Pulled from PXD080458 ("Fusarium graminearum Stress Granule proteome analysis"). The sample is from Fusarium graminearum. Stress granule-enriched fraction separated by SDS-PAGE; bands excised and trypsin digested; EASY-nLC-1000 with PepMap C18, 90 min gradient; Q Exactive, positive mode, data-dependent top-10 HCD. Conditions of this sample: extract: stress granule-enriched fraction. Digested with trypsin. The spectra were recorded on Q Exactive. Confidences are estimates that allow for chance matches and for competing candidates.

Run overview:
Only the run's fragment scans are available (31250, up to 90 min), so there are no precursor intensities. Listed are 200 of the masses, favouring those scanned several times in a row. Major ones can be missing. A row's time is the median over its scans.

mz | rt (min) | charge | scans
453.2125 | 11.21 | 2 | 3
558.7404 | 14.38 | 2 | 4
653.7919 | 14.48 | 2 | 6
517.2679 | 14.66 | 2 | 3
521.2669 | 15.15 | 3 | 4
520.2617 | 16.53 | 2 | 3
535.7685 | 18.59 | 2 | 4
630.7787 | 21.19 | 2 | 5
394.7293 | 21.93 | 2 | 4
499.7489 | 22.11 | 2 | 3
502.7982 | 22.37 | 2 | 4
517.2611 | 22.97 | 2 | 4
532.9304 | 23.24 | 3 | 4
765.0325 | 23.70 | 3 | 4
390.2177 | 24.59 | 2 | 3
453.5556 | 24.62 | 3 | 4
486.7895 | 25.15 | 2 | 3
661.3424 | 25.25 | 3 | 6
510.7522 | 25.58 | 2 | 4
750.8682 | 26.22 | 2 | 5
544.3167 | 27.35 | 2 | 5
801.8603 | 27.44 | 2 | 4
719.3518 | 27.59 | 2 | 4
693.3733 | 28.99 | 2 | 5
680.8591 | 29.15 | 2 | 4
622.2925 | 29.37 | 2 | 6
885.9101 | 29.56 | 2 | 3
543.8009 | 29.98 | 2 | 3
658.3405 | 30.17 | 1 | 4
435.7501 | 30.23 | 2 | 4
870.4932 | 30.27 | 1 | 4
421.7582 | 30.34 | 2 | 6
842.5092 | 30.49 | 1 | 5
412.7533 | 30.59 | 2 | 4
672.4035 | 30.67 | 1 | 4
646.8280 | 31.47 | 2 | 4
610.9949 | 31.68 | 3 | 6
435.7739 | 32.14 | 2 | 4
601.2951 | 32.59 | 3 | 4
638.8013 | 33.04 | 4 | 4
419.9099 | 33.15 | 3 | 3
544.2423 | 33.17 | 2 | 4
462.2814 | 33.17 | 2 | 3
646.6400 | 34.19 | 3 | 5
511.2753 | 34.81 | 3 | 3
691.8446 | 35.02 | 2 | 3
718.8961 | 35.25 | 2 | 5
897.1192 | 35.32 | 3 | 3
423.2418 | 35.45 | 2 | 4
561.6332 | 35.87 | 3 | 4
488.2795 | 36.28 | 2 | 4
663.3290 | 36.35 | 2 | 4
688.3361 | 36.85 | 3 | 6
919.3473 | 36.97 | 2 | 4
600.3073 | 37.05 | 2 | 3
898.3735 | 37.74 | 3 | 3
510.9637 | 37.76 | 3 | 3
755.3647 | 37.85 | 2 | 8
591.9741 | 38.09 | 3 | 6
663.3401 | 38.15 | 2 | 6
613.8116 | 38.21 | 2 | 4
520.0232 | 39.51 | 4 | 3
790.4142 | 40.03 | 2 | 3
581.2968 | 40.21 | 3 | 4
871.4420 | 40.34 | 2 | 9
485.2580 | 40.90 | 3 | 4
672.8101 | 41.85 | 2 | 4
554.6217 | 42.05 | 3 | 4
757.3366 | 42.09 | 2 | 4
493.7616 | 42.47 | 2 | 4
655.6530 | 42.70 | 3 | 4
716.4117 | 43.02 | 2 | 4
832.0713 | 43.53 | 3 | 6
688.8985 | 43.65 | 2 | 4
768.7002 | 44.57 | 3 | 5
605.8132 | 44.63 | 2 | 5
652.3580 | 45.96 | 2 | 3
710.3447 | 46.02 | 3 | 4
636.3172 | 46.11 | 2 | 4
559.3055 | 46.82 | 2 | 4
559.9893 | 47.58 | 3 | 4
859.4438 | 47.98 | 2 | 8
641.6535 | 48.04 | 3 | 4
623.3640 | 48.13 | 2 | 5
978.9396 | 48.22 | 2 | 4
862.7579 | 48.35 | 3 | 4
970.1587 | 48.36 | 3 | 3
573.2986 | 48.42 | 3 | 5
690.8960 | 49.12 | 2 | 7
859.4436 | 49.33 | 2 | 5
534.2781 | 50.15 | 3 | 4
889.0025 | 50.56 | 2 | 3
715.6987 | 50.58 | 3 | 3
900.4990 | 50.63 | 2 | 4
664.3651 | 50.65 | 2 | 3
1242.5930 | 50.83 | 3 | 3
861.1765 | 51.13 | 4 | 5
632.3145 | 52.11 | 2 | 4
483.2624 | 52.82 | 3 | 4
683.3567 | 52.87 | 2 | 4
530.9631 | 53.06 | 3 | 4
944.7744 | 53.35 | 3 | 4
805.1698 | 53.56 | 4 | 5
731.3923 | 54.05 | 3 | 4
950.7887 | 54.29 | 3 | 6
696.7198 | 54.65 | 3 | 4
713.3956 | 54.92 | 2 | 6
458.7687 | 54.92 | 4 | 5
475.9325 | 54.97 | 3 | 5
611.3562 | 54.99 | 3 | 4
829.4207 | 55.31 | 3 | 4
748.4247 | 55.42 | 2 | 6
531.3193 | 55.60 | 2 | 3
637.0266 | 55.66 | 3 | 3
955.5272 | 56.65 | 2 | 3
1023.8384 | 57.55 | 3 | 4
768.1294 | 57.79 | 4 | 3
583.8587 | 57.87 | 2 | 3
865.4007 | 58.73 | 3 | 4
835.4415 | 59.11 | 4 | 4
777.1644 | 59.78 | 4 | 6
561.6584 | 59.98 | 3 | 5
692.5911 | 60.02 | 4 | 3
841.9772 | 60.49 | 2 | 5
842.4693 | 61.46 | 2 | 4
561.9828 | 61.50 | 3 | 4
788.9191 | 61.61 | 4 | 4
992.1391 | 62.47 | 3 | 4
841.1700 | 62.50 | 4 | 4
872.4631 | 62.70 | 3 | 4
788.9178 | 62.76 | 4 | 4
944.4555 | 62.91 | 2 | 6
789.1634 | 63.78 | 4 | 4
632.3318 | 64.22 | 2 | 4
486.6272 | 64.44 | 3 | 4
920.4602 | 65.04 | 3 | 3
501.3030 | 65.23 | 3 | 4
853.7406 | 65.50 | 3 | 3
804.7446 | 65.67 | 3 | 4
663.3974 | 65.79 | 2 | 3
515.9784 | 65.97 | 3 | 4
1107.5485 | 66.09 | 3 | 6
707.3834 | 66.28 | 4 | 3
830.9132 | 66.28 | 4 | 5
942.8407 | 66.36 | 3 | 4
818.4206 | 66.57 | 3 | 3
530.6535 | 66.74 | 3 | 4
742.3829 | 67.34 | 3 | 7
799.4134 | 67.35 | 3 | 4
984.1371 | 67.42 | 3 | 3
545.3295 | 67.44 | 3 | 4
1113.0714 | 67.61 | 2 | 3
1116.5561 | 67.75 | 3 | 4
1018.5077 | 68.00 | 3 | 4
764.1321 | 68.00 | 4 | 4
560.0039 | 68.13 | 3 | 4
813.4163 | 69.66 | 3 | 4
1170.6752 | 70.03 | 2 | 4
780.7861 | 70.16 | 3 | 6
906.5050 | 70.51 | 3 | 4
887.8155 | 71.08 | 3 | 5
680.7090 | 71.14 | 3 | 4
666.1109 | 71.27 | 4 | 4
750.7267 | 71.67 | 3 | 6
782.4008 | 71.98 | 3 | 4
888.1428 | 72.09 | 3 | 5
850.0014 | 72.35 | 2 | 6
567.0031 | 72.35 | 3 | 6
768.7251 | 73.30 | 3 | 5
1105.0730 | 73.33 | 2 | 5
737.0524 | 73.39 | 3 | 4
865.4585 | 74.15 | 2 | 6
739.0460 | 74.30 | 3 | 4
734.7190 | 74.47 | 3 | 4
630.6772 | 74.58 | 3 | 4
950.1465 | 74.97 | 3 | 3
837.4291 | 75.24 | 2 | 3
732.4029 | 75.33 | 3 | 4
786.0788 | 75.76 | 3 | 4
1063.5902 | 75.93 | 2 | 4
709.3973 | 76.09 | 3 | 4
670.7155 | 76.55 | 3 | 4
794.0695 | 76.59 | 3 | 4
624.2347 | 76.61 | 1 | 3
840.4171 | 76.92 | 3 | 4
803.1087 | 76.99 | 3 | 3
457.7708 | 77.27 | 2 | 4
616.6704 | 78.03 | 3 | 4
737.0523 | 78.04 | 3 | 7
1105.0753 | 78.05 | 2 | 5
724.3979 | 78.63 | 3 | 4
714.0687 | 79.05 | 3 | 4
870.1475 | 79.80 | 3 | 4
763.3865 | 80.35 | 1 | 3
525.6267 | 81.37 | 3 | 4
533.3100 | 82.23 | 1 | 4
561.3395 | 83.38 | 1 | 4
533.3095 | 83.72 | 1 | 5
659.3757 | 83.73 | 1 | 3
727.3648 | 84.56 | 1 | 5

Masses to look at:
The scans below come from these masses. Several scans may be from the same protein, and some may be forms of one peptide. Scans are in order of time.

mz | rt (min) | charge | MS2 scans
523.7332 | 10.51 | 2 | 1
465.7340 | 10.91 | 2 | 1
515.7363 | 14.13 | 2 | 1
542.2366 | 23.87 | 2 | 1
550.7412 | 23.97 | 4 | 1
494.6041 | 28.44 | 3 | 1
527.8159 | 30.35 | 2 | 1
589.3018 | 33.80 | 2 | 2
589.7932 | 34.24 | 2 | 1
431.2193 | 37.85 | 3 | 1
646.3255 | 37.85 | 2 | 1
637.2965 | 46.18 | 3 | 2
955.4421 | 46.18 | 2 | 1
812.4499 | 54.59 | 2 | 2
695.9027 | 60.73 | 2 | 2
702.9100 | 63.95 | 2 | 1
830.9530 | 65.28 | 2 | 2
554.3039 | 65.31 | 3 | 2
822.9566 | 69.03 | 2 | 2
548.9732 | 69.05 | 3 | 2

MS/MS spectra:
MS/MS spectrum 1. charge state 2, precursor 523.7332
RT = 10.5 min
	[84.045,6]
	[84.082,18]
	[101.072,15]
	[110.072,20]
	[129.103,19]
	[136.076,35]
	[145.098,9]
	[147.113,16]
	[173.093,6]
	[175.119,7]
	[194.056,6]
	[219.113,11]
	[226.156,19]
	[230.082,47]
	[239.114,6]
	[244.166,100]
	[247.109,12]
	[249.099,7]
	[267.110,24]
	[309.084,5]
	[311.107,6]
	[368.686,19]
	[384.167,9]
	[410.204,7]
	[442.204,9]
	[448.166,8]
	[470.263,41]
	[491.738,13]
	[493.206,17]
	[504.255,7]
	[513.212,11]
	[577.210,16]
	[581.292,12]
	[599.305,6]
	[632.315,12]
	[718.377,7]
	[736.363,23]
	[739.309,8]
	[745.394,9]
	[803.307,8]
Fragment annotation: 147.113 = y1+ | 244.166 = y2+ | 470.263 = y4+ | 599.305 = y5+ | 736.363 = y6+ | 368.686 = y6++ | 442.204 = y7++ | 311.107 = b2+ | 448.166 = b3+ | 577.210 = b4+ | 803.307 = b6+ | 129.103 = y1-H2O+ | 226.156 = y2-H2O+ | 581.292 = y5-H2O+ | 410.204 = y7-CH4SO++ | 247.109 = b2-CH4SO+ | 384.167 = b3-CH4SO+ | 513.212 = b4-CH4SO+ | 739.309 = b6-CH4SO+ | 491.738 = precursor-CH4SO++ | 239.114 = HE-CO internal | 249.099 = HE-H2O internal | 267.110 = HE internal | 493.206 = HEPE internal | 84.045 = imm. E-H2O | 84.082 = imm. K-NH3 | 110.072 = imm. H | 136.076 = imm. Y
Putative peptide: YM(ox)HEPEPK, 99%

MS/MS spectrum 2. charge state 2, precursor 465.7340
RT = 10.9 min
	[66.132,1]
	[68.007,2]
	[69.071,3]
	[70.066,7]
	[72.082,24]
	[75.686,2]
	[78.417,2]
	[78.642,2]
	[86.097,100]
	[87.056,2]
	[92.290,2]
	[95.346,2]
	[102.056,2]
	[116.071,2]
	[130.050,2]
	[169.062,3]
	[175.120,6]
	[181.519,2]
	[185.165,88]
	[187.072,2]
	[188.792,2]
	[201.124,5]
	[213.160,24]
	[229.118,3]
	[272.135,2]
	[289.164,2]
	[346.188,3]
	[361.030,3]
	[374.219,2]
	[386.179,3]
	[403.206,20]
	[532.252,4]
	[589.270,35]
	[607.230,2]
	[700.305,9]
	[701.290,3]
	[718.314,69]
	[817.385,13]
Fragment annotation: 175.120 = y1+ | 289.164 = y2+ | 346.188 = y3+ | 403.206 = y4+ | 532.252 = y5+ | 589.270 = y6+ | 718.314 = y7+ | 817.385 = y8+ | 213.160 = b2+ | 272.135 = y2-NH3+ | 386.179 = y4-NH3+ | 700.305 = y7-H2O+ | 701.290 = y7-NH3+ | 185.165 = a2+ | 169.062 = EG-H2O internal | 187.072 = EG internal | 201.124 = VE-CO internal | 229.118 = VE internal | 72.082 = imm. V | 86.097 = imm. L/I | 87.056 = imm. N | 102.056 = imm. E
Putative peptide: IVEGEGGNR, 99%

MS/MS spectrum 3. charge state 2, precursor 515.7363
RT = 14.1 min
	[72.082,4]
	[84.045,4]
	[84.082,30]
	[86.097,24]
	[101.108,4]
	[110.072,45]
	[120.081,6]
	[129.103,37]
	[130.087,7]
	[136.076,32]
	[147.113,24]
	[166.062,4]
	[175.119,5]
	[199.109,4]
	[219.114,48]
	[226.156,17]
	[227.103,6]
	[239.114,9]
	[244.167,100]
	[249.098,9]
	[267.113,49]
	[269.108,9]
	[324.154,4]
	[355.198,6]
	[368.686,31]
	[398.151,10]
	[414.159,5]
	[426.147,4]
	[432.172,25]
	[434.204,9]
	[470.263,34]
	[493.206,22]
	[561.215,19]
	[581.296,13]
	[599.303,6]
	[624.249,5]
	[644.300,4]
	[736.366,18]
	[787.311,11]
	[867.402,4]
Relative to scan 1, this peptide measures about 15.99 Da lighter. Recurring here: scan 1's y1+, y2+, y4+, y5+, y6+ and y6++. Shifted by that mass, divided by the ion's charge: that scan's b3+ to 432.172, b4+ to 561.215, b6+ to 787.311, y7++ to 434.204.
Fragment annotation: 147.113 = y1+ | 244.167 = y2+ | 470.263 = y4+ | 599.303 = y5+ | 736.366 = y6+ | 368.686 = y6++ | 867.402 = y7+ | 434.204 = y7++ | 432.172 = b3+ | 561.215 = b4+ | 787.311 = b6+ | 129.103 = y1-H2O+ | 130.087 = y1-NH3+ | 226.156 = y2-H2O+ | 355.198 = y3-H2O+ | 581.296 = y5-H2O+ | 414.159 = b3-H2O+ | 199.109 = EP-CO internal | 227.103 = EP internal | 269.108 = MH internal | 324.154 = PEP internal | 398.151 = MHE internal | 493.206 = HEPE internal | 84.045 = imm. E-H2O | 84.082 = imm. K-NH3 | 101.108 = imm. K | 110.072 = imm. H | 136.076 = imm. Y
Putative peptide: YMHEPEPK, 99%

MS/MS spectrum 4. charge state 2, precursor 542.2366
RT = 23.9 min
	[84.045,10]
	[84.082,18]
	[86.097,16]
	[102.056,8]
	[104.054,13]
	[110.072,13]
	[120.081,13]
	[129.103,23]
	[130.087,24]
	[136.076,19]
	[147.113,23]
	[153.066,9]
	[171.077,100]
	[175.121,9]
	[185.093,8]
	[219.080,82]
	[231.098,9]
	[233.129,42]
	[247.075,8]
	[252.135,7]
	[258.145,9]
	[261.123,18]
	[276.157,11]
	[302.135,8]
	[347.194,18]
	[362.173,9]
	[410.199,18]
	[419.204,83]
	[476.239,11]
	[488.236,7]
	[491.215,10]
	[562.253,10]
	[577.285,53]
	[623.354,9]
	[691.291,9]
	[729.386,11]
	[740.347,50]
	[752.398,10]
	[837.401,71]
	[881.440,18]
Fragment annotation: 147.113 = y1+ | 276.157 = y2+ | 347.194 = y3+ | 476.239 = y4+ | 577.285 = y5+ | 740.347 = y6+ | 837.401 = y7+ | 419.204 = y7++ | 247.075 = b2+ | 129.103 = y1-H2O+ | 130.087 = y1-NH3+ | 258.145 = y2-H2O+ | 410.199 = y7-H2O++ | 219.080 = a2+ | 231.098 = TE internal | 233.129 = PY-CO internal | 261.123 = PY internal | 302.135 = TEA internal | 362.173 = PYT internal | 491.215 = PYTE internal | 562.253 = PYTEA internal | 691.291 = PYTEAE internal | 84.045 = imm. E-H2O | 84.082 = imm. K-NH3 | 102.056 = imm. E | 104.054 = imm. M | 136.076 = imm. Y
Putative peptide: DMPYTEAEK, 99%

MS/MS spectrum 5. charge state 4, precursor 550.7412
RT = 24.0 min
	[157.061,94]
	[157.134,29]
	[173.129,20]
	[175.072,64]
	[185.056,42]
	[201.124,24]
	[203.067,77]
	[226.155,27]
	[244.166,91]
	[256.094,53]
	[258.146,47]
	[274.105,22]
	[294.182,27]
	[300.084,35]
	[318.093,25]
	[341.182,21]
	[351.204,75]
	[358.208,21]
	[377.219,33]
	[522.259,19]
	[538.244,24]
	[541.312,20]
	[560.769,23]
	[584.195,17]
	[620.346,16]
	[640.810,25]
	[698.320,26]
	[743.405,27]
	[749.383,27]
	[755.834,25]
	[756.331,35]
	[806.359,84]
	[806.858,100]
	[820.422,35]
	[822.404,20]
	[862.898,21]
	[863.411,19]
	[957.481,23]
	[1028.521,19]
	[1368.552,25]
Fragment annotation: 244.166 = y2+ | 358.208 = y3+ | 620.346 = y5+ | 749.383 = y6+ | 820.422 = y7+ | 957.481 = y8+ | 1028.521 = y9+ | 640.810 = y11++ | 698.320 = y12++ | 755.834 = y13++ | 806.359 = y14++ | 862.898 = y15++ | 203.067 = b2+ | 318.093 = b3+ | 226.155 = y2-H2O+ | 341.182 = y3-NH3+ | 185.056 = b2-H2O+ | 300.084 = b3-H2O+ | 175.072 = a2+ | 256.094 = DSA-H2O internal | 274.105 = DSA internal | 756.331 = y13++ M+1 | 806.858 = y14++ M+1
Putative peptide: SDDSAITDDHDAHAEVYNPK, 99%

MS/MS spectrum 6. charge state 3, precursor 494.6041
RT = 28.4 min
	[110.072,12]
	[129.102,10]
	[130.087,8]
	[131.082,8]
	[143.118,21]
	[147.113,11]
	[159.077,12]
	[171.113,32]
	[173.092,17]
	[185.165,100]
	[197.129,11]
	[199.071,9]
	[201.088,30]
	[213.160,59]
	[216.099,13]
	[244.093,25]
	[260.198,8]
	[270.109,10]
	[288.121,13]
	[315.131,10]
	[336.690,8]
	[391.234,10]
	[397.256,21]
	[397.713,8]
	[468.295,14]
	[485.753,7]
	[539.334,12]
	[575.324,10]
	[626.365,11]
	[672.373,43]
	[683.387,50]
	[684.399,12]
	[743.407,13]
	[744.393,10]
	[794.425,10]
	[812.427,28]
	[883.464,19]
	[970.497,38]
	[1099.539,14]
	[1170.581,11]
Fragment annotation: 147.113 = y1+ | 260.198 = y2+ | 397.256 = y3+ | 468.295 = y4+ | 539.334 = y5+ | 626.365 = y6+ | 683.387 = y7+ | 812.427 = y8+ | 883.464 = y9+ | 970.497 = y10+ | 485.753 = y10++ | 1099.539 = y11+ | 1170.581 = y12+ | 213.160 = b2+ | 129.102 = y1-H2O+ | 130.087 = y1-NH3+ | 794.425 = y8-H2O+ | 397.713 = y8-H2O++ | 185.165 = a2+ | 131.082 = SA-CO internal | 143.118 = VA-CO internal | 159.077 = SA internal | 171.113 = VA internal | 173.092 = AE-CO internal | 201.088 = AE internal | 216.099 = GSA internal | 270.109 = AES-H2O internal | 288.121 = AES internal | 110.072 = imm. H
Putative peptide: VLVAESAEGSAAHLK, 99%
Likely also present: NEAPPSPFK, charge 2, m/z 493.75; its peaks: 244.093 = b2+ | 315.131 = b3+ | 391.234 = y3+ | 575.324 = y5+ | 672.373 = y6+ | 743.407 = y7+

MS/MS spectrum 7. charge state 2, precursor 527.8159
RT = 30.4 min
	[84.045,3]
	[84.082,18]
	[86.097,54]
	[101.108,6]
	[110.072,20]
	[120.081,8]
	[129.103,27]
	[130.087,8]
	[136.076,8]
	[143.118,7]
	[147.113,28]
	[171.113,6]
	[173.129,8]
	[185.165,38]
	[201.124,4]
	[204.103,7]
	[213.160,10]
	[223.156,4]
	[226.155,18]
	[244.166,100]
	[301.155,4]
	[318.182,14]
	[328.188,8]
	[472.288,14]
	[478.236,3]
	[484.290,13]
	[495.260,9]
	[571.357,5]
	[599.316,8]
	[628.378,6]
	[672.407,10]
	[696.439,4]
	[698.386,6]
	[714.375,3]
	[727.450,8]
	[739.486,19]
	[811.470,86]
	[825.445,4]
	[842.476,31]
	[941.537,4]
Fragment annotation: 147.113 = y1+ | 244.166 = y2+ | 628.378 = y5+ | 727.450 = y6+ | 842.476 = y7+ | 941.537 = y8+ | 213.160 = b2+ | 328.188 = b3+ | 696.439 = b6+ | 811.470 = b7+ | 129.103 = y1-H2O+ | 130.087 = y1-NH3+ | 226.155 = y2-H2O+ | 825.445 = y7-NH3+ | 185.165 = a2+ | 484.290 = DVLR internal | 84.082 = imm. K-NH3 | 86.097 = imm. L/I | 101.108 = imm. K
Putative peptide: LVDVLRDPK, 99%

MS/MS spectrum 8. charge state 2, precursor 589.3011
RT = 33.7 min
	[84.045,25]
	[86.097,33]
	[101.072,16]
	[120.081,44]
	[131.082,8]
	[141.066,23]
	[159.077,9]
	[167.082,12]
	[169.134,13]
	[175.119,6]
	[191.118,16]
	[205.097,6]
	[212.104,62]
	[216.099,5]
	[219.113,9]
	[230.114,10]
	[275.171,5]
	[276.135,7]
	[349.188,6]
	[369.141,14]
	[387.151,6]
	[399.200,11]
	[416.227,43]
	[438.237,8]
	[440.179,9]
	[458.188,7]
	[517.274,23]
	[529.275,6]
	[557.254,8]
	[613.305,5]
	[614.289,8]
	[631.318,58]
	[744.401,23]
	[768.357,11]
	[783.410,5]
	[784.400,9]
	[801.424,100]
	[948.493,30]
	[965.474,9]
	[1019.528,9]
Fragment annotation: 175.119 = y1+ | 416.227 = y4+ | 517.274 = y5+ | 631.318 = y6+ | 744.401 = y7+ | 801.424 = y8+ | 948.493 = y9+ | 1019.528 = y10+ | 159.077 = b2+ | 230.114 = b3+ | 399.200 = y4-NH3+ | 613.305 = y6-H2O+ | 614.289 = y6-NH3+ | 783.410 = y8-H2O+ | 784.400 = y8-NH3+ | 141.066 = b2-H2O+ | 212.104 = b3-H2O+ | 529.275 = b6-H2O+ | 131.082 = a2+ | 191.118 = AF-CO internal | 205.097 = FG internal | 216.099 = NT internal | 219.113 = AF internal | 276.135 = AFG internal | 86.097 = imm. L/I | 120.081 = imm. F
Putative peptide: GTAFGLNTPGSR, 99%
Likely also present: EEQAVLQPVSQDYGAK, charge 3, m/z 587.96; its peaks: 275.171 = y3+ | 387.151 = b3+ | 438.237 = y4+ | 458.188 = b4+ | 557.254 = b5+ | 768.357 = y7+

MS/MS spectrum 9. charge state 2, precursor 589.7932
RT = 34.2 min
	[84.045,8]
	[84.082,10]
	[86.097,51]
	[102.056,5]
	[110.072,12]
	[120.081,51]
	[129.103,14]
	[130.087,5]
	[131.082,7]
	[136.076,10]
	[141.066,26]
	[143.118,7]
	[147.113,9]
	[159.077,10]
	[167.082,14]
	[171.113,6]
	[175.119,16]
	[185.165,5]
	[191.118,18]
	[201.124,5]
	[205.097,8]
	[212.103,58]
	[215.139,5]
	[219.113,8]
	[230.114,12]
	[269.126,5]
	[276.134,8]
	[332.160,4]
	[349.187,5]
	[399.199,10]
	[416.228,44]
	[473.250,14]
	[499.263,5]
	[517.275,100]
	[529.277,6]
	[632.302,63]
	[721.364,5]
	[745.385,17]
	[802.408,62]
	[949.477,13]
Against scan 8, the neutral mass is about 0.98 Da heavier. Shared peaks include that scan's b2+, b3+, y1+, y4+ and y5+. Moved by the same mass: that scan's y6+ to 632.302, y7+ to 745.385, y8+ to 802.408, y9+ to 949.477.
Fragment annotation: 175.119 = y1+ | 416.228 = y4+ | 517.275 = y5+ | 632.302 = y6+ | 745.385 = y7+ | 802.408 = y8+ | 949.477 = y9+ | 159.077 = b2+ | 230.114 = b3+ | 399.199 = y4-NH3+ | 499.263 = y5-H2O+ | 141.066 = b2-H2O+ | 212.103 = b3-H2O+ | 529.277 = b6-H2O+ | 131.082 = a2+ | 143.118 = GL-CO internal | 171.113 = GL internal | 191.118 = AF-CO internal | 205.097 = FG internal | 219.113 = AF internal | 276.134 = AFG internal | 86.097 = imm. L/I | 120.081 = imm. F
Putative peptide: GTAFGLN(deam)TPGSR, 99%

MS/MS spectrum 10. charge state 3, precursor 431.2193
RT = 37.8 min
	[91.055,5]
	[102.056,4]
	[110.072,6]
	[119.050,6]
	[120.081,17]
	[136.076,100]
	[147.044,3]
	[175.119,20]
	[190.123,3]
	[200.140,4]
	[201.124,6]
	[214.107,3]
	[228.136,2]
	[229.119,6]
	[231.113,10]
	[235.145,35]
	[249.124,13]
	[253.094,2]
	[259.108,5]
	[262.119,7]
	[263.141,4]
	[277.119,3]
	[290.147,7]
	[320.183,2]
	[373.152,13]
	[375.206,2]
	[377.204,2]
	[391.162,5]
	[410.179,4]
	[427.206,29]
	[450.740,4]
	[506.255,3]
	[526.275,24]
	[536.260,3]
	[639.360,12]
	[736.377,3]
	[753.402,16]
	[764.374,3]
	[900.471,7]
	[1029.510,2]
Fragment annotation: 175.119 = y1+ | 290.147 = y2+ | 427.206 = y3+ | 214.107 = y3++ | 526.275 = y4+ | 639.360 = y5+ | 320.183 = y5++ | 753.402 = y6+ | 377.204 = y6++ | 900.471 = y7+ | 450.740 = y7++ | 1029.510 = y8+ | 263.141 = b2+ | 410.179 = y3-NH3+ | 736.377 = y6-NH3+ | 506.255 = y8-H2O++ | 235.145 = a2+ | 200.140 = NL-CO internal | 201.124 = VE-CO internal | 228.136 = NL internal | 229.119 = VE internal | 249.124 = EF-CO internal | 253.094 = HD internal | 259.108 = EF-H2O internal | 262.119 = FN internal | 277.119 = EF internal | 373.152 = EFN-H2O internal | 375.206 = FNL internal | 391.162 = EFN internal | 102.056 = imm. E | 110.072 = imm. H | 120.081 = imm. F | 136.076 = imm. Y
Putative peptide: YVEFNLVHDR, 99%

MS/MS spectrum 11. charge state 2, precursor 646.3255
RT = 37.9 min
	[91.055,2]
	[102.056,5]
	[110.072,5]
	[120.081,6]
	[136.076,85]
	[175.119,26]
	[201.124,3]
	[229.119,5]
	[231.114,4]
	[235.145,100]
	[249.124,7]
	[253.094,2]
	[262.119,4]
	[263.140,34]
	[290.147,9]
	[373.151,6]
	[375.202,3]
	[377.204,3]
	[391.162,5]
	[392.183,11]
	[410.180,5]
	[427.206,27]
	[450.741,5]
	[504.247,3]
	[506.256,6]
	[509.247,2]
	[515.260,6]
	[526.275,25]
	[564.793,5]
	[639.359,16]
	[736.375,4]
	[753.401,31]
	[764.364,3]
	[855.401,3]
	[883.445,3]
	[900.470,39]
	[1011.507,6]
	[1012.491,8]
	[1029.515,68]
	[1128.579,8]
Same neutral mass as scan 10, in a different charge state and at about the same time. Recurring here: scan 10's y3+, y4+, y5+, y6+, y6++, y7+, y7++ and y8+.
Fragment annotation: 175.119 = y1+ | 290.147 = y2+ | 427.206 = y3+ | 526.275 = y4+ | 639.359 = y5+ | 753.401 = y6+ | 377.204 = y6++ | 900.470 = y7+ | 450.741 = y7++ | 1029.515 = y8+ | 515.260 = y8++ | 1128.579 = y9+ | 564.793 = y9++ | 263.140 = b2+ | 392.183 = b3+ | 410.180 = y3-NH3+ | 509.247 = y4-NH3+ | 736.375 = y6-NH3+ | 883.445 = y7-NH3+ | 1011.507 = y8-H2O+ | 1012.491 = y8-NH3+ | 506.256 = y8-H2O++ | 235.145 = a2+ | 201.124 = VE-CO internal | 229.119 = VE internal | 253.094 = HD internal | 262.119 = FN internal | 373.151 = EFN-H2O internal | 375.202 = FNL internal | 391.162 = EFN internal | 504.247 = EFNL internal | 102.056 = imm. E | 110.072 = imm. H | 120.081 = imm. F | 136.076 = imm. Y
Putative peptide: YVEFNLVHDR, 99%

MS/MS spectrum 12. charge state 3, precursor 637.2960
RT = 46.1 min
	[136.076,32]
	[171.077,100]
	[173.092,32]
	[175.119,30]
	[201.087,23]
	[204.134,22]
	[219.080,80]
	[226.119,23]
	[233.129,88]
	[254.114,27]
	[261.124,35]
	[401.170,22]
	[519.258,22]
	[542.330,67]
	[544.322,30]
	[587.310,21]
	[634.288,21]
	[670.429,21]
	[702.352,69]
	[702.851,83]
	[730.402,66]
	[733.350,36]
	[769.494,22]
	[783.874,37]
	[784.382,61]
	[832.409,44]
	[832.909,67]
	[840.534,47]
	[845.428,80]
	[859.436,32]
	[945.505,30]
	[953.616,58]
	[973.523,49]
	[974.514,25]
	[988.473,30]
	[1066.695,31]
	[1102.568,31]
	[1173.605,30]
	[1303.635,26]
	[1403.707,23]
Relative to scan 4, the neutral mass is about 826.41 Da heavier. Shifted by that mass, divided by the ion's charge: scan 4's y1+ to 973.523 (y7+ here), y2+ to 1102.568 (y8+ here), y3+ to 1173.605 (y9+ here), y5+ to 1403.707 (y11+ here), y7++ to 832.409 (y13++ here).
Fragment annotation: 175.119 = y1+ | 544.322 = y4+ | 730.402 = y5+ | 845.428 = y6+ | 973.523 = y7+ | 1102.568 = y8+ | 1173.605 = y9+ | 587.310 = y9++ | 1403.707 = y11+ | 702.352 = y11++ | 832.409 = y13++ | 219.080 = a2+ | 136.076 = imm. Y | 702.851 = y11++ M+1 | 832.909 = y13++ M+1
Putative peptide: DMPYTEAEKDWQQLR, 99%
Likely also present: EAAADADVVILAVKPQVAK, charge 3, m/z 636.70; its peaks: 201.087 = b2+ | 542.330 = y5+ | 670.429 = y6+ | 769.494 = y7+ | 840.534 = y8+ | 953.616 = y9+ | 1066.695 = y10+

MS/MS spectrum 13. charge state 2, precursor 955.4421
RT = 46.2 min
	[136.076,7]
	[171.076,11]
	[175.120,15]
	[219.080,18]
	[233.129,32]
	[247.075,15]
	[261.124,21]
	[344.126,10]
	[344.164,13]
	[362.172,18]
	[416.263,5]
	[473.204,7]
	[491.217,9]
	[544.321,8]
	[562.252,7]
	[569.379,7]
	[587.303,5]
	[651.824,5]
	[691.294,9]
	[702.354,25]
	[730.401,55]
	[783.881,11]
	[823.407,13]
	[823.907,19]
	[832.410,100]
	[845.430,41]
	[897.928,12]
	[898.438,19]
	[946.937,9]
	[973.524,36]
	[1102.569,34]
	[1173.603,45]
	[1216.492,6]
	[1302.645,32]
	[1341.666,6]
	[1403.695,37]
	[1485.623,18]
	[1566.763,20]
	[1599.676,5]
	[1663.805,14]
Same neutral mass as scan 12, at another charge and at about the same time. Shared peaks include scan 12's y6+, y7+, y8+, y9+, y9++, y11+, y11++ and y13++.
Fragment annotation: 175.120 = y1+ | 416.263 = y3+ | 544.321 = y4+ | 730.401 = y5+ | 845.430 = y6+ | 973.524 = y7+ | 1102.569 = y8+ | 1173.603 = y9+ | 587.303 = y9++ | 1302.645 = y10+ | 651.824 = y10++ | 1403.695 = y11+ | 702.354 = y11++ | 1566.763 = y12+ | 783.881 = y12++ | 1663.805 = y13+ | 832.410 = y13++ | 897.928 = y14++ | 247.075 = b2+ | 344.126 = b3+ | 823.407 = y13-H2O++ | 219.080 = a2+ | 946.937 = precursor-NH3++ | 233.129 = PY-CO internal | 261.124 = PY internal | 344.164 = PYT-H2O internal | 362.172 = PYT internal | 491.217 = PYTE internal | 562.252 = PYTEA internal | 691.294 = PYTEAE internal | 136.076 = imm. Y | 823.907 = y13-H2O++ M+1 | 898.438 = y14++ M+1
Putative peptide: DMPYTEAEKDWQQLR, 99%

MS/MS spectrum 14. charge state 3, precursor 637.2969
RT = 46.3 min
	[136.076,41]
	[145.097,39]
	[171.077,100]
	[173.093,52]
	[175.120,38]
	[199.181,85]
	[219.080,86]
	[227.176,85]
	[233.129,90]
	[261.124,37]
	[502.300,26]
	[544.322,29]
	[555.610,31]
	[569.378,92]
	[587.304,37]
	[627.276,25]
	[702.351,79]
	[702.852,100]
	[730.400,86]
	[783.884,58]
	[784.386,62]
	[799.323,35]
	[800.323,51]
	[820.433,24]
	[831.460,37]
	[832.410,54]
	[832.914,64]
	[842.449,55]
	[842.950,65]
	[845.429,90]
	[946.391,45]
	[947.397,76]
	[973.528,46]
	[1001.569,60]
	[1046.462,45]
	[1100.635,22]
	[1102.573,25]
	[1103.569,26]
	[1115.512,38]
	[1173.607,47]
Same neutral mass as scan 13, in a different charge state and at about the same time. The peaks in common include scan 13's y6+, y7+, y8+, y9+, y9++, y11++, y12++ and y13++.
Fragment annotation: 175.120 = y1+ | 544.322 = y4+ | 730.400 = y5+ | 845.429 = y6+ | 973.528 = y7+ | 1102.573 = y8+ | 1173.607 = y9+ | 587.304 = y9++ | 702.351 = y11++ | 783.884 = y12++ | 832.410 = y13++ | 219.080 = a2+ | 136.076 = imm. Y | 702.852 = y11++ M+1 | 784.386 = y12++ M+1 | 832.914 = y13++ M+1 | 1103.569 = y8+ M+1
Putative peptide: DMPYTEAEKDWQQLR, 99%

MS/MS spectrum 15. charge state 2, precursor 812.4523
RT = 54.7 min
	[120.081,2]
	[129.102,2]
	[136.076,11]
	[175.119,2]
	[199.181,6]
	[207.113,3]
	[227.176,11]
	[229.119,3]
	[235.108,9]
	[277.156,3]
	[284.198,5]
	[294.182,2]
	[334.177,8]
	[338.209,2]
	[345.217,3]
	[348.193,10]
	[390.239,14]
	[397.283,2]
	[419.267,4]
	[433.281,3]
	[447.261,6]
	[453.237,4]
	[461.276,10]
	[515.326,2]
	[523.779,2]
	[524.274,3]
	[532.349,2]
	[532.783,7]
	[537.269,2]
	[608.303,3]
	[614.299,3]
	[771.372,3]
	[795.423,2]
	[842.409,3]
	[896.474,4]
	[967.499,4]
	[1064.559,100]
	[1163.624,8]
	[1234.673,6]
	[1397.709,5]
Fragment annotation: 175.119 = y1+ | 795.423 = y6+ | 896.474 = y7+ | 967.499 = y8+ | 1064.559 = y9+ | 532.783 = y9++ | 1163.624 = y10+ | 1234.673 = y11+ | 227.176 = b2+ | 390.239 = b3+ | 461.276 = b4+ | 523.779 = y9-H2O++ | 524.274 = y9-NH3++ | 199.181 = a2+ | 433.281 = a4+ | 207.113 = YA-CO internal | 235.108 = YA internal | 277.156 = LY internal | 334.177 = YAV internal | 348.193 = LYA internal | 447.261 = LYAV internal | 614.299 = PATC(cam)AL internal | 136.076 = imm. Y
Putative peptide: LLYAVPATC(cam)ALIYR, 99%

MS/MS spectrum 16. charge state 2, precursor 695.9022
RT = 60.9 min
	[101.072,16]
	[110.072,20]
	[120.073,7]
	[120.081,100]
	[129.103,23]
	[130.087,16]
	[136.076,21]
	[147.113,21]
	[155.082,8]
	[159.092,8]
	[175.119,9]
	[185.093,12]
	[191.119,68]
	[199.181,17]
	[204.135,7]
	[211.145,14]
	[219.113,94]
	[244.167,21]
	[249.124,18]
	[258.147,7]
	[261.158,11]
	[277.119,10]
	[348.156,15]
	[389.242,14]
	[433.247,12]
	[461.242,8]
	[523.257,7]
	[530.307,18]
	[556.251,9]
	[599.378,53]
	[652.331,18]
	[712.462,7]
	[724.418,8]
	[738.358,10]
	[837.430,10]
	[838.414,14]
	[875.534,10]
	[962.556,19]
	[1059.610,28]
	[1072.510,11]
Fragment annotation: 147.113 = y1+ | 389.242 = y3+ | 599.378 = y5+ | 712.462 = y6+ | 962.556 = y8+ | 1059.610 = y9+ | 530.307 = y9++ | 219.113 = b2+ | 129.103 = y1-H2O+ | 130.087 = y1-NH3+ | 258.147 = y2-H2O+ | 191.119 = a2+ | 185.093 = PS internal | 211.145 = LP internal | 348.156 = PSY internal | 461.242 = LPSY internal | 120.081 = imm. F | 136.076 = imm. Y
Putative peptide: AFLPSYIPIIEK, 99%

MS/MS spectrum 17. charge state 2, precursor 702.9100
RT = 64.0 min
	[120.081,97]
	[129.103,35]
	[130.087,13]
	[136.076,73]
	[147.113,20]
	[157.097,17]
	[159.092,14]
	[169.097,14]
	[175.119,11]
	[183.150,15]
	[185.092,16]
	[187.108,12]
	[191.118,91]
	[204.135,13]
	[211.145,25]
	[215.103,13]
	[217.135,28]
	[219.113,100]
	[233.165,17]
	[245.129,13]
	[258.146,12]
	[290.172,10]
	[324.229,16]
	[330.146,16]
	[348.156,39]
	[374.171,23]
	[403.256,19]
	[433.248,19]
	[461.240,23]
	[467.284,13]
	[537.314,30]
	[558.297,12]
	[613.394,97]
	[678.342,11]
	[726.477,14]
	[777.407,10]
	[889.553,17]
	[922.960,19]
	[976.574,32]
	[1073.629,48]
Against scan 16, this peptide measures about 14.02 Da heavier. Shared peaks include scan 16's b2+ and y1+. Shifted by that mass: that scan's y3+ to 403.256, y5+ to 613.394, y6+ to 726.477, y8+ to 976.574, y9+ to 1073.629.
Fragment annotation: 147.113 = y1+ | 290.172 = y2+ | 403.256 = y3+ | 613.394 = y5+ | 726.477 = y6+ | 976.574 = y8+ | 1073.629 = y9+ | 537.314 = y9++ | 219.113 = b2+ | 129.103 = y1-H2O+ | 130.087 = y1-NH3+ | 191.118 = a2+ | 157.097 = PS-CO internal | 183.150 = LP-CO internal | 185.092 = PS internal | 211.145 = LP internal | 324.229 = IPI internal | 330.146 = PSY-H2O internal | 348.156 = PSY internal | 461.240 = LPSY internal | 467.284 = PIIE(me) internal | 558.297 = PSYIP internal | 120.081 = imm. F | 136.076 = imm. Y
Putative peptide: AFLPSYIPIIE(me)K, 90%

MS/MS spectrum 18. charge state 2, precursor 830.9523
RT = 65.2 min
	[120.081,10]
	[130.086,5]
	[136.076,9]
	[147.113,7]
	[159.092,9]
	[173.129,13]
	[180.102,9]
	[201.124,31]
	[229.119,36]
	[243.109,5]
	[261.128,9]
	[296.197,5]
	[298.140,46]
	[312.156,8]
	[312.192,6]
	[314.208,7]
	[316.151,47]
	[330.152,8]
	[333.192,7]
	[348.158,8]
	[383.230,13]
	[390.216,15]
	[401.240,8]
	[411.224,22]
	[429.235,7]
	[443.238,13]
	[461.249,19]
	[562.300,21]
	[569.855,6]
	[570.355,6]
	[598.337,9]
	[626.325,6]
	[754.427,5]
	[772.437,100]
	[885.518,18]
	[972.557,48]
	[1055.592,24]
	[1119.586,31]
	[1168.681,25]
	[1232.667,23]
Fragment annotation: 147.113 = y1+ | 333.192 = y2+ | 390.216 = y3+ | 461.249 = y4+ | 562.300 = y5+ | 772.437 = y7+ | 885.518 = y8+ | 972.557 = y9+ | 1119.586 = y10+ | 1232.667 = y11+ | 229.119 = b2+ | 316.151 = b3+ | 429.235 = b4+ | 130.086 = y1-NH3+ | 443.238 = y4-H2O+ | 754.427 = y7-H2O+ | 1055.592 = y10-CH4SO+ | 1168.681 = y11-CH4SO+ | 298.140 = b3-H2O+ | 411.224 = b4-H2O+ | 201.124 = a2+ | 401.240 = a4+ | 261.128 = LM(ox) internal | 296.197 = SIL-H2O internal | 312.192 = PLT internal | 314.208 = SIL internal | 330.152 = LM(ox)S-H2O internal | 348.158 = LM(ox)S internal | 383.230 = PLTA internal | 159.092 = imm. W
Putative peptide: VESILM(ox)SLPLTAGWK, 99%

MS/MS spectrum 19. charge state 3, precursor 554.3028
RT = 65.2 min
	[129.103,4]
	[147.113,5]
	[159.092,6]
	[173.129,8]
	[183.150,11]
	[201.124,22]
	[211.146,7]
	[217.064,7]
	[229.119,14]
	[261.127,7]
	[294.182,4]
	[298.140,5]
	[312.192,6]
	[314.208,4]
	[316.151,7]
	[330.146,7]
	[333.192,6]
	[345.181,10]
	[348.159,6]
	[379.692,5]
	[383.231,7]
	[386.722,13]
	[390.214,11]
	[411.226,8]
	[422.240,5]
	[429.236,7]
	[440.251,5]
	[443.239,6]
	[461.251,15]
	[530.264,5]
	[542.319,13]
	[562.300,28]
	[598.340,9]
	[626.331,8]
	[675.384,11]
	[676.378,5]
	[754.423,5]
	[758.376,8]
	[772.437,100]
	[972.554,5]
Same neutral mass as scan 18, at another charge and at about the same time. Shared peaks include that scan's b4+, y1+, y2+, y3+, y4+, y5+, y7+ and y9+.
Fragment annotation: 147.113 = y1+ | 333.192 = y2+ | 390.214 = y3+ | 461.251 = y4+ | 562.300 = y5+ | 675.384 = y6+ | 772.437 = y7+ | 386.722 = y7++ | 972.554 = y9+ | 229.119 = b2+ | 316.151 = b3+ | 429.236 = b4+ | 542.319 = b5+ | 129.103 = y1-H2O+ | 443.239 = y4-H2O+ | 754.423 = y7-H2O+ | 298.140 = b3-H2O+ | 411.226 = b4-H2O+ | 758.376 = b7-H2O+ | 201.124 = a2+ | 183.150 = LP-CO internal | 211.146 = LP internal | 261.127 = LM(ox) internal | 294.182 = PLT-H2O internal | 312.192 = PLT internal | 314.208 = SIL internal | 330.146 = LM(ox)S-H2O internal | 348.159 = LM(ox)S internal | 383.231 = PLTA internal | 440.251 = PLTAG internal | 626.331 = PLTAGW internal | 159.092 = imm. W
Putative peptide: VESILM(ox)SLPLTAGWK, 99%

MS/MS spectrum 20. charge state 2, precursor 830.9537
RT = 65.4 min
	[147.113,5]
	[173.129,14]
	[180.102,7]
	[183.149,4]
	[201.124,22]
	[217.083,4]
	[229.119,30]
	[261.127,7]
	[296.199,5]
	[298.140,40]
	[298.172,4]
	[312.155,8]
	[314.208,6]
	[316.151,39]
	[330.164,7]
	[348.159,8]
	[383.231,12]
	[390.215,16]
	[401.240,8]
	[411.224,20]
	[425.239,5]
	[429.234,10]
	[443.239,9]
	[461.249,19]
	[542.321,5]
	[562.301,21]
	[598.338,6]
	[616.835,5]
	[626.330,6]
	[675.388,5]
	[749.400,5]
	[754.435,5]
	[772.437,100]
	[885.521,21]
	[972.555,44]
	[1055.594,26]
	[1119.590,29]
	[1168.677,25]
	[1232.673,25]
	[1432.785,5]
Same precursor as scan 18 and at about the same time. Shared peaks include that scan's y3+, y4+, y5+, y7+, y8+, y9+, y10+ and y11+.
Fragment annotation: 147.113 = y1+ | 390.215 = y3+ | 461.249 = y4+ | 562.301 = y5+ | 675.388 = y6+ | 772.437 = y7+ | 885.521 = y8+ | 972.555 = y9+ | 1119.590 = y10+ | 1232.673 = y11+ | 616.835 = y11++ | 1432.785 = y13+ | 229.119 = b2+ | 316.151 = b3+ | 429.234 = b4+ | 542.321 = b5+ | 443.239 = y4-H2O+ | 754.435 = y7-H2O+ | 1055.594 = y10-CH4SO+ | 1168.677 = y11-CH4SO+ | 298.140 = b3-H2O+ | 411.224 = b4-H2O+ | 201.124 = a2+ | 401.240 = a4+ | 217.083 = ES internal | 261.127 = LM(ox) internal | 296.199 = SIL-H2O internal | 312.155 = ESI-H2O internal | 314.208 = SIL internal | 330.164 = ESI internal | 348.159 = LM(ox)S internal | 383.231 = PLTA internal | 626.330 = PLTAGW internal
Putative peptide: VESILM(ox)SLPLTAGWK, 99%

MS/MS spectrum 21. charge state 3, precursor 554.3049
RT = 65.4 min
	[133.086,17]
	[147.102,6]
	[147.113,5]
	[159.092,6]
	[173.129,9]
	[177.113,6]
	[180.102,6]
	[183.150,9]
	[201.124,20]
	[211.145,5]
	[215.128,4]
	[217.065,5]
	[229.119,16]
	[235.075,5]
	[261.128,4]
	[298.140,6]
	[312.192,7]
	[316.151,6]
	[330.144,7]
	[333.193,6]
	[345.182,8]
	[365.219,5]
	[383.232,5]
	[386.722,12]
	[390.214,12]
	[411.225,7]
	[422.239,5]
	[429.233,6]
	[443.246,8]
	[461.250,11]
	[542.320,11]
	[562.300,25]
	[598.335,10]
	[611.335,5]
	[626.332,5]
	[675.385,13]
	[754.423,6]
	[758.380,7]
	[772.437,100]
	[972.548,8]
The same neutral mass as scan 20, in a different charge state and at about the same time. Shared peaks include scan 20's b5+, y1+, y3+, y4+, y5+, y6+, y7+ and y9+.
Fragment annotation: 147.113 = y1+ | 333.193 = y2+ | 390.214 = y3+ | 461.250 = y4+ | 562.300 = y5+ | 675.385 = y6+ | 772.437 = y7+ | 386.722 = y7++ | 972.548 = y9+ | 229.119 = b2+ | 316.151 = b3+ | 429.233 = b4+ | 542.320 = b5+ | 754.423 = y7-H2O+ | 298.140 = b3-H2O+ | 411.225 = b4-H2O+ | 758.380 = b7-H2O+ | 201.124 = a2+ | 183.150 = LP-CO internal | 211.145 = LP internal | 217.065 = M(ox)S-H2O internal | 235.075 = M(ox)S internal | 261.128 = LM(ox) internal | 312.192 = PLT internal | 383.232 = PLTA internal | 626.332 = PLTAGW internal | 159.092 = imm. W
Putative peptide: VESILM(ox)SLPLTAGWK, 99%

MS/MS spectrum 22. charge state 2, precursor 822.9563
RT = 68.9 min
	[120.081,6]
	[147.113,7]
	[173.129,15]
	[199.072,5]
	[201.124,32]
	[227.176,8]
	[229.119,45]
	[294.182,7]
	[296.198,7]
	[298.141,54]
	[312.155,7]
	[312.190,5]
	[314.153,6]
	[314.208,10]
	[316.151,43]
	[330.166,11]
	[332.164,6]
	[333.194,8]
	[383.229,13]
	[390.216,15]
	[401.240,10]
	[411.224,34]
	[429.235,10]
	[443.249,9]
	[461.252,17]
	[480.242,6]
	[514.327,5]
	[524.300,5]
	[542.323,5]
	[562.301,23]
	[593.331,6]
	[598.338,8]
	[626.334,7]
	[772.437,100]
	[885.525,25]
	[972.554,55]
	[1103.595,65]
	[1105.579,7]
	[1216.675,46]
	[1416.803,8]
Relative to scan 19, the neutral mass is about 15.99 Da lighter. The peaks in common include scan 19's b5+, y1+, y2+, y3+, y4+, y5+, y7+ and y9+.
Fragment annotation: 147.113 = y1+ | 333.194 = y2+ | 390.216 = y3+ | 461.252 = y4+ | 562.301 = y5+ | 772.437 = y7+ | 885.525 = y8+ | 972.554 = y9+ | 1103.595 = y10+ | 1216.675 = y11+ | 1416.803 = y13+ | 229.119 = b2+ | 316.151 = b3+ | 429.235 = b4+ | 542.323 = b5+ | 298.141 = b3-H2O+ | 411.224 = b4-H2O+ | 201.124 = a2+ | 401.240 = a4+ | 514.327 = a5+ | 227.176 = IL internal | 296.198 = SIL-H2O internal | 312.155 = ESI-H2O internal | 314.153 = LMS-H2O internal | 314.208 = SIL internal | 330.166 = ESI internal | 332.164 = LMS internal | 383.229 = PLTA internal | 443.249 = ESIL internal | 626.334 = PLTAGW internal
Putative peptide: VESILMSLPLTAGWK, 99%

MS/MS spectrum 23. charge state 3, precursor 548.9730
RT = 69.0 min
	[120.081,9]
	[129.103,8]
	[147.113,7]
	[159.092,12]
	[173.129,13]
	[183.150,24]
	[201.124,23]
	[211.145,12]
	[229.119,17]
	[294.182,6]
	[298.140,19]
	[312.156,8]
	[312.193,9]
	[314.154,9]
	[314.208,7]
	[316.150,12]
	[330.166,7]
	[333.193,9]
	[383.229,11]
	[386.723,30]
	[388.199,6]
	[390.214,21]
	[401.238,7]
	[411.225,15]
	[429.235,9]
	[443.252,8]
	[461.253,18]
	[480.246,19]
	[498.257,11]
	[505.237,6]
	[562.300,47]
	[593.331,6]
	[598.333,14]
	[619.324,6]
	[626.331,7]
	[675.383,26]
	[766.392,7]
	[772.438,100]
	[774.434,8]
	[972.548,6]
Same neutral mass as scan 22, in a different charge state and at about the same time. Recurring here: scan 22's b4+, y1+, y2+, y3+, y4+, y5+, y7+ and y9+.
Fragment annotation: 147.113 = y1+ | 333.193 = y2+ | 390.214 = y3+ | 461.253 = y4+ | 562.300 = y5+ | 675.383 = y6+ | 772.438 = y7+ | 386.723 = y7++ | 972.548 = y9+ | 229.119 = b2+ | 316.150 = b3+ | 429.235 = b4+ | 129.103 = y1-H2O+ | 298.140 = b3-H2O+ | 411.225 = b4-H2O+ | 201.124 = a2+ | 401.238 = a4+ | 183.150 = LP-CO internal | 211.145 = LP internal | 294.182 = PLT-H2O internal | 312.156 = ESI-H2O internal | 312.193 = PLT internal | 314.208 = SIL internal | 330.166 = ESI internal | 383.229 = PLTA internal | 443.252 = ESIL internal | 626.331 = PLTAGW internal | 159.092 = imm. W
Putative peptide: VESILMSLPLTAGWK, 99%

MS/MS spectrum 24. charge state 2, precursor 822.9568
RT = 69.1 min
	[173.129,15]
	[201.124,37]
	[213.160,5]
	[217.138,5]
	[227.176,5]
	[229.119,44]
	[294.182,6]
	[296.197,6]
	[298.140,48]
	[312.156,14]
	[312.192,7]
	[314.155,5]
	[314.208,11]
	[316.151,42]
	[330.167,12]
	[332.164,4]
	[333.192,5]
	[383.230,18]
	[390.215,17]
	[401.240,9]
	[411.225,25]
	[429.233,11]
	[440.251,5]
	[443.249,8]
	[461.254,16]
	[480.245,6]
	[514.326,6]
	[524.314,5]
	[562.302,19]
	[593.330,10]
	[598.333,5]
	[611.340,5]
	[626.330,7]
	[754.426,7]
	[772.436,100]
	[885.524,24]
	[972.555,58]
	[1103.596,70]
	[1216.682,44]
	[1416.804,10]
Same precursor as scan 22 and at about the same time. Shared peaks include scan 22's y4+, y5+, y7+, y8+, y9+, y10+, y11+ and y13+.
Fragment annotation: 333.192 = y2+ | 390.215 = y3+ | 461.254 = y4+ | 562.302 = y5+ | 772.436 = y7+ | 885.524 = y8+ | 972.555 = y9+ | 1103.596 = y10+ | 1216.682 = y11+ | 1416.804 = y13+ | 229.119 = b2+ | 316.151 = b3+ | 429.233 = b4+ | 754.426 = y7-H2O+ | 298.140 = b3-H2O+ | 411.225 = b4-H2O+ | 524.314 = b5-H2O+ | 201.124 = a2+ | 401.240 = a4+ | 227.176 = IL internal | 294.182 = PLT-H2O internal | 296.197 = SIL-H2O internal | 312.156 = ESI-H2O internal | 312.192 = PLT internal | 314.155 = LMS-H2O internal | 314.208 = SIL internal | 330.167 = ESI internal | 332.164 = LMS internal | 383.230 = PLTA internal | 440.251 = PLTAG internal | 443.249 = ESIL internal | 626.330 = PLTAGW internal
Putative peptide: VESILMSLPLTAGWK, 99%

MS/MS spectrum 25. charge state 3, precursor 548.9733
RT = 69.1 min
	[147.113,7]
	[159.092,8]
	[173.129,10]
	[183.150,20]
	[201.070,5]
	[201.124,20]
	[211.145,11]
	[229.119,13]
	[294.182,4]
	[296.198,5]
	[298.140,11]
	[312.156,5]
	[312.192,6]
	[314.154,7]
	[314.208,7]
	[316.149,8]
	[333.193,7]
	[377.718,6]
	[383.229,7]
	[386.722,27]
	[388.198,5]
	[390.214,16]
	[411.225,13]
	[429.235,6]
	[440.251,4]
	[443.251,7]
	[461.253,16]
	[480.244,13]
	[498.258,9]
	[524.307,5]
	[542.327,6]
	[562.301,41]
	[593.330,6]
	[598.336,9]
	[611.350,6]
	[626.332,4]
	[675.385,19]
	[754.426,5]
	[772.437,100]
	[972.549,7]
Same neutral mass as scan 22, in a different charge state and at about the same time. The peaks in common include scan 22's b4+, y1+, y2+, y3+, y4+, y5+, y7+ and y9+.
Fragment annotation: 147.113 = y1+ | 333.193 = y2+ | 390.214 = y3+ | 461.253 = y4+ | 562.301 = y5+ | 675.385 = y6+ | 772.437 = y7+ | 386.722 = y7++ | 972.549 = y9+ | 229.119 = b2+ | 316.149 = b3+ | 429.235 = b4+ | 754.426 = y7-H2O+ | 377.718 = y7-H2O++ | 298.140 = b3-H2O+ | 411.225 = b4-H2O+ | 524.307 = b5-H2O+ | 201.124 = a2+ | 183.150 = LP-CO internal | 211.145 = LP internal | 294.182 = PLT-H2O internal | 296.198 = SIL-H2O internal | 312.192 = PLT internal | 314.208 = SIL internal | 383.229 = PLTA internal | 440.251 = PLTAG internal | 443.251 = ESIL internal | 626.332 = PLTAGW internal | 159.092 = imm. W
Putative peptide: VESILMSLPLTAGWK, 99%

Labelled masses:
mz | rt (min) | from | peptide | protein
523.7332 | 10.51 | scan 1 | YM(ox)HEPEPK | coproporphyrinogen oxidase (A0A8H3JSV0)
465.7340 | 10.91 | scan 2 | IVEGEGGNR | Uncharacterized protein (A0A2H3FK73)
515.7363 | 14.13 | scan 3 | YMHEPEPK | coproporphyrinogen oxidase (A0A8H3JSV0)
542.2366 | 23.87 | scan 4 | DMPYTEAEK | coproporphyrinogen oxidase (A0A8H3JSV0)
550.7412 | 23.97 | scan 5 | SDDSAITDDHDAHAEVYNPK | Uncharacterized protein (A0A2H3FK73)
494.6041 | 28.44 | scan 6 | VLVAESAEGSAAHLK | Uncharacterized protein (A0A2H3FK73)
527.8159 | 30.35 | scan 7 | LVDVLRDPK | coproporphyrinogen oxidase (A0A8H3JSV0)
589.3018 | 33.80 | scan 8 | GTAFGLNTPGSR | coproporphyrinogen oxidase (A0A8H3JSV0)
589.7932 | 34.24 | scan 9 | GTAFGLN(deam)TPGSR | coproporphyrinogen oxidase (A0A8H3JSV0)
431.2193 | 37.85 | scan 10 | YVEFNLVHDR | coproporphyrinogen oxidase (A0A8H3JSV0)
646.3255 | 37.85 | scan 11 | YVEFNLVHDR | coproporphyrinogen oxidase (A0A8H3JSV0)
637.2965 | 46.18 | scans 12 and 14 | DMPYTEAEKDWQQLR | coproporphyrinogen oxidase (A0A8H3JSV0)
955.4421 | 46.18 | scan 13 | DMPYTEAEKDWQQLR | coproporphyrinogen oxidase (A0A8H3JSV0)
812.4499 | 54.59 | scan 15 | LLYAVPATC(cam)ALIYR | Uncharacterized protein (A0A2H3FK73)
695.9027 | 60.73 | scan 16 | AFLPSYIPIIEK | coproporphyrinogen oxidase (A0A8H3JSV0)
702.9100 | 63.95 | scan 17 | AFLPSYIPIIE(me)K | coproporphyrinogen oxidase (A0A8H3JSV0)
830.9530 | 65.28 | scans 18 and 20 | VESILM(ox)SLPLTAGWK | coproporphyrinogen oxidase (A0A8H3JSV0)
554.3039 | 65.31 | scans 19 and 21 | VESILM(ox)SLPLTAGWK | coproporphyrinogen oxidase (A0A8H3JSV0)
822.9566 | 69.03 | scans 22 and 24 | VESILMSLPLTAGWK | coproporphyrinogen oxidase (A0A8H3JSV0)
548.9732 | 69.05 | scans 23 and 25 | VESILMSLPLTAGWK | coproporphyrinogen oxidase (A0A8H3JSV0)

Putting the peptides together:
- Scans 1, 3, 4, 7, 8, 9, 10, 11, 12, 13, 14, 16, 17, 18, 19, 20, 21, 22, 23, 24 and 25: 8 peptides of coproporphyrinogen oxidase (MDCFG202_LOCUS117588, A0A8H3JSV0, Gibberella zeae). These scans cover residues 315-326, 329-343, 347-391 and 397-405 of its 408 residues.
- Scans 2, 5, 6 and 15: 4 peptides of Uncharacterized protein (MDCFG202_LOCUS434241, A0A2H3FK73, Gibberella zeae). These scans cover residues 3-16, 265-288 and 296-315 of its 374 residues.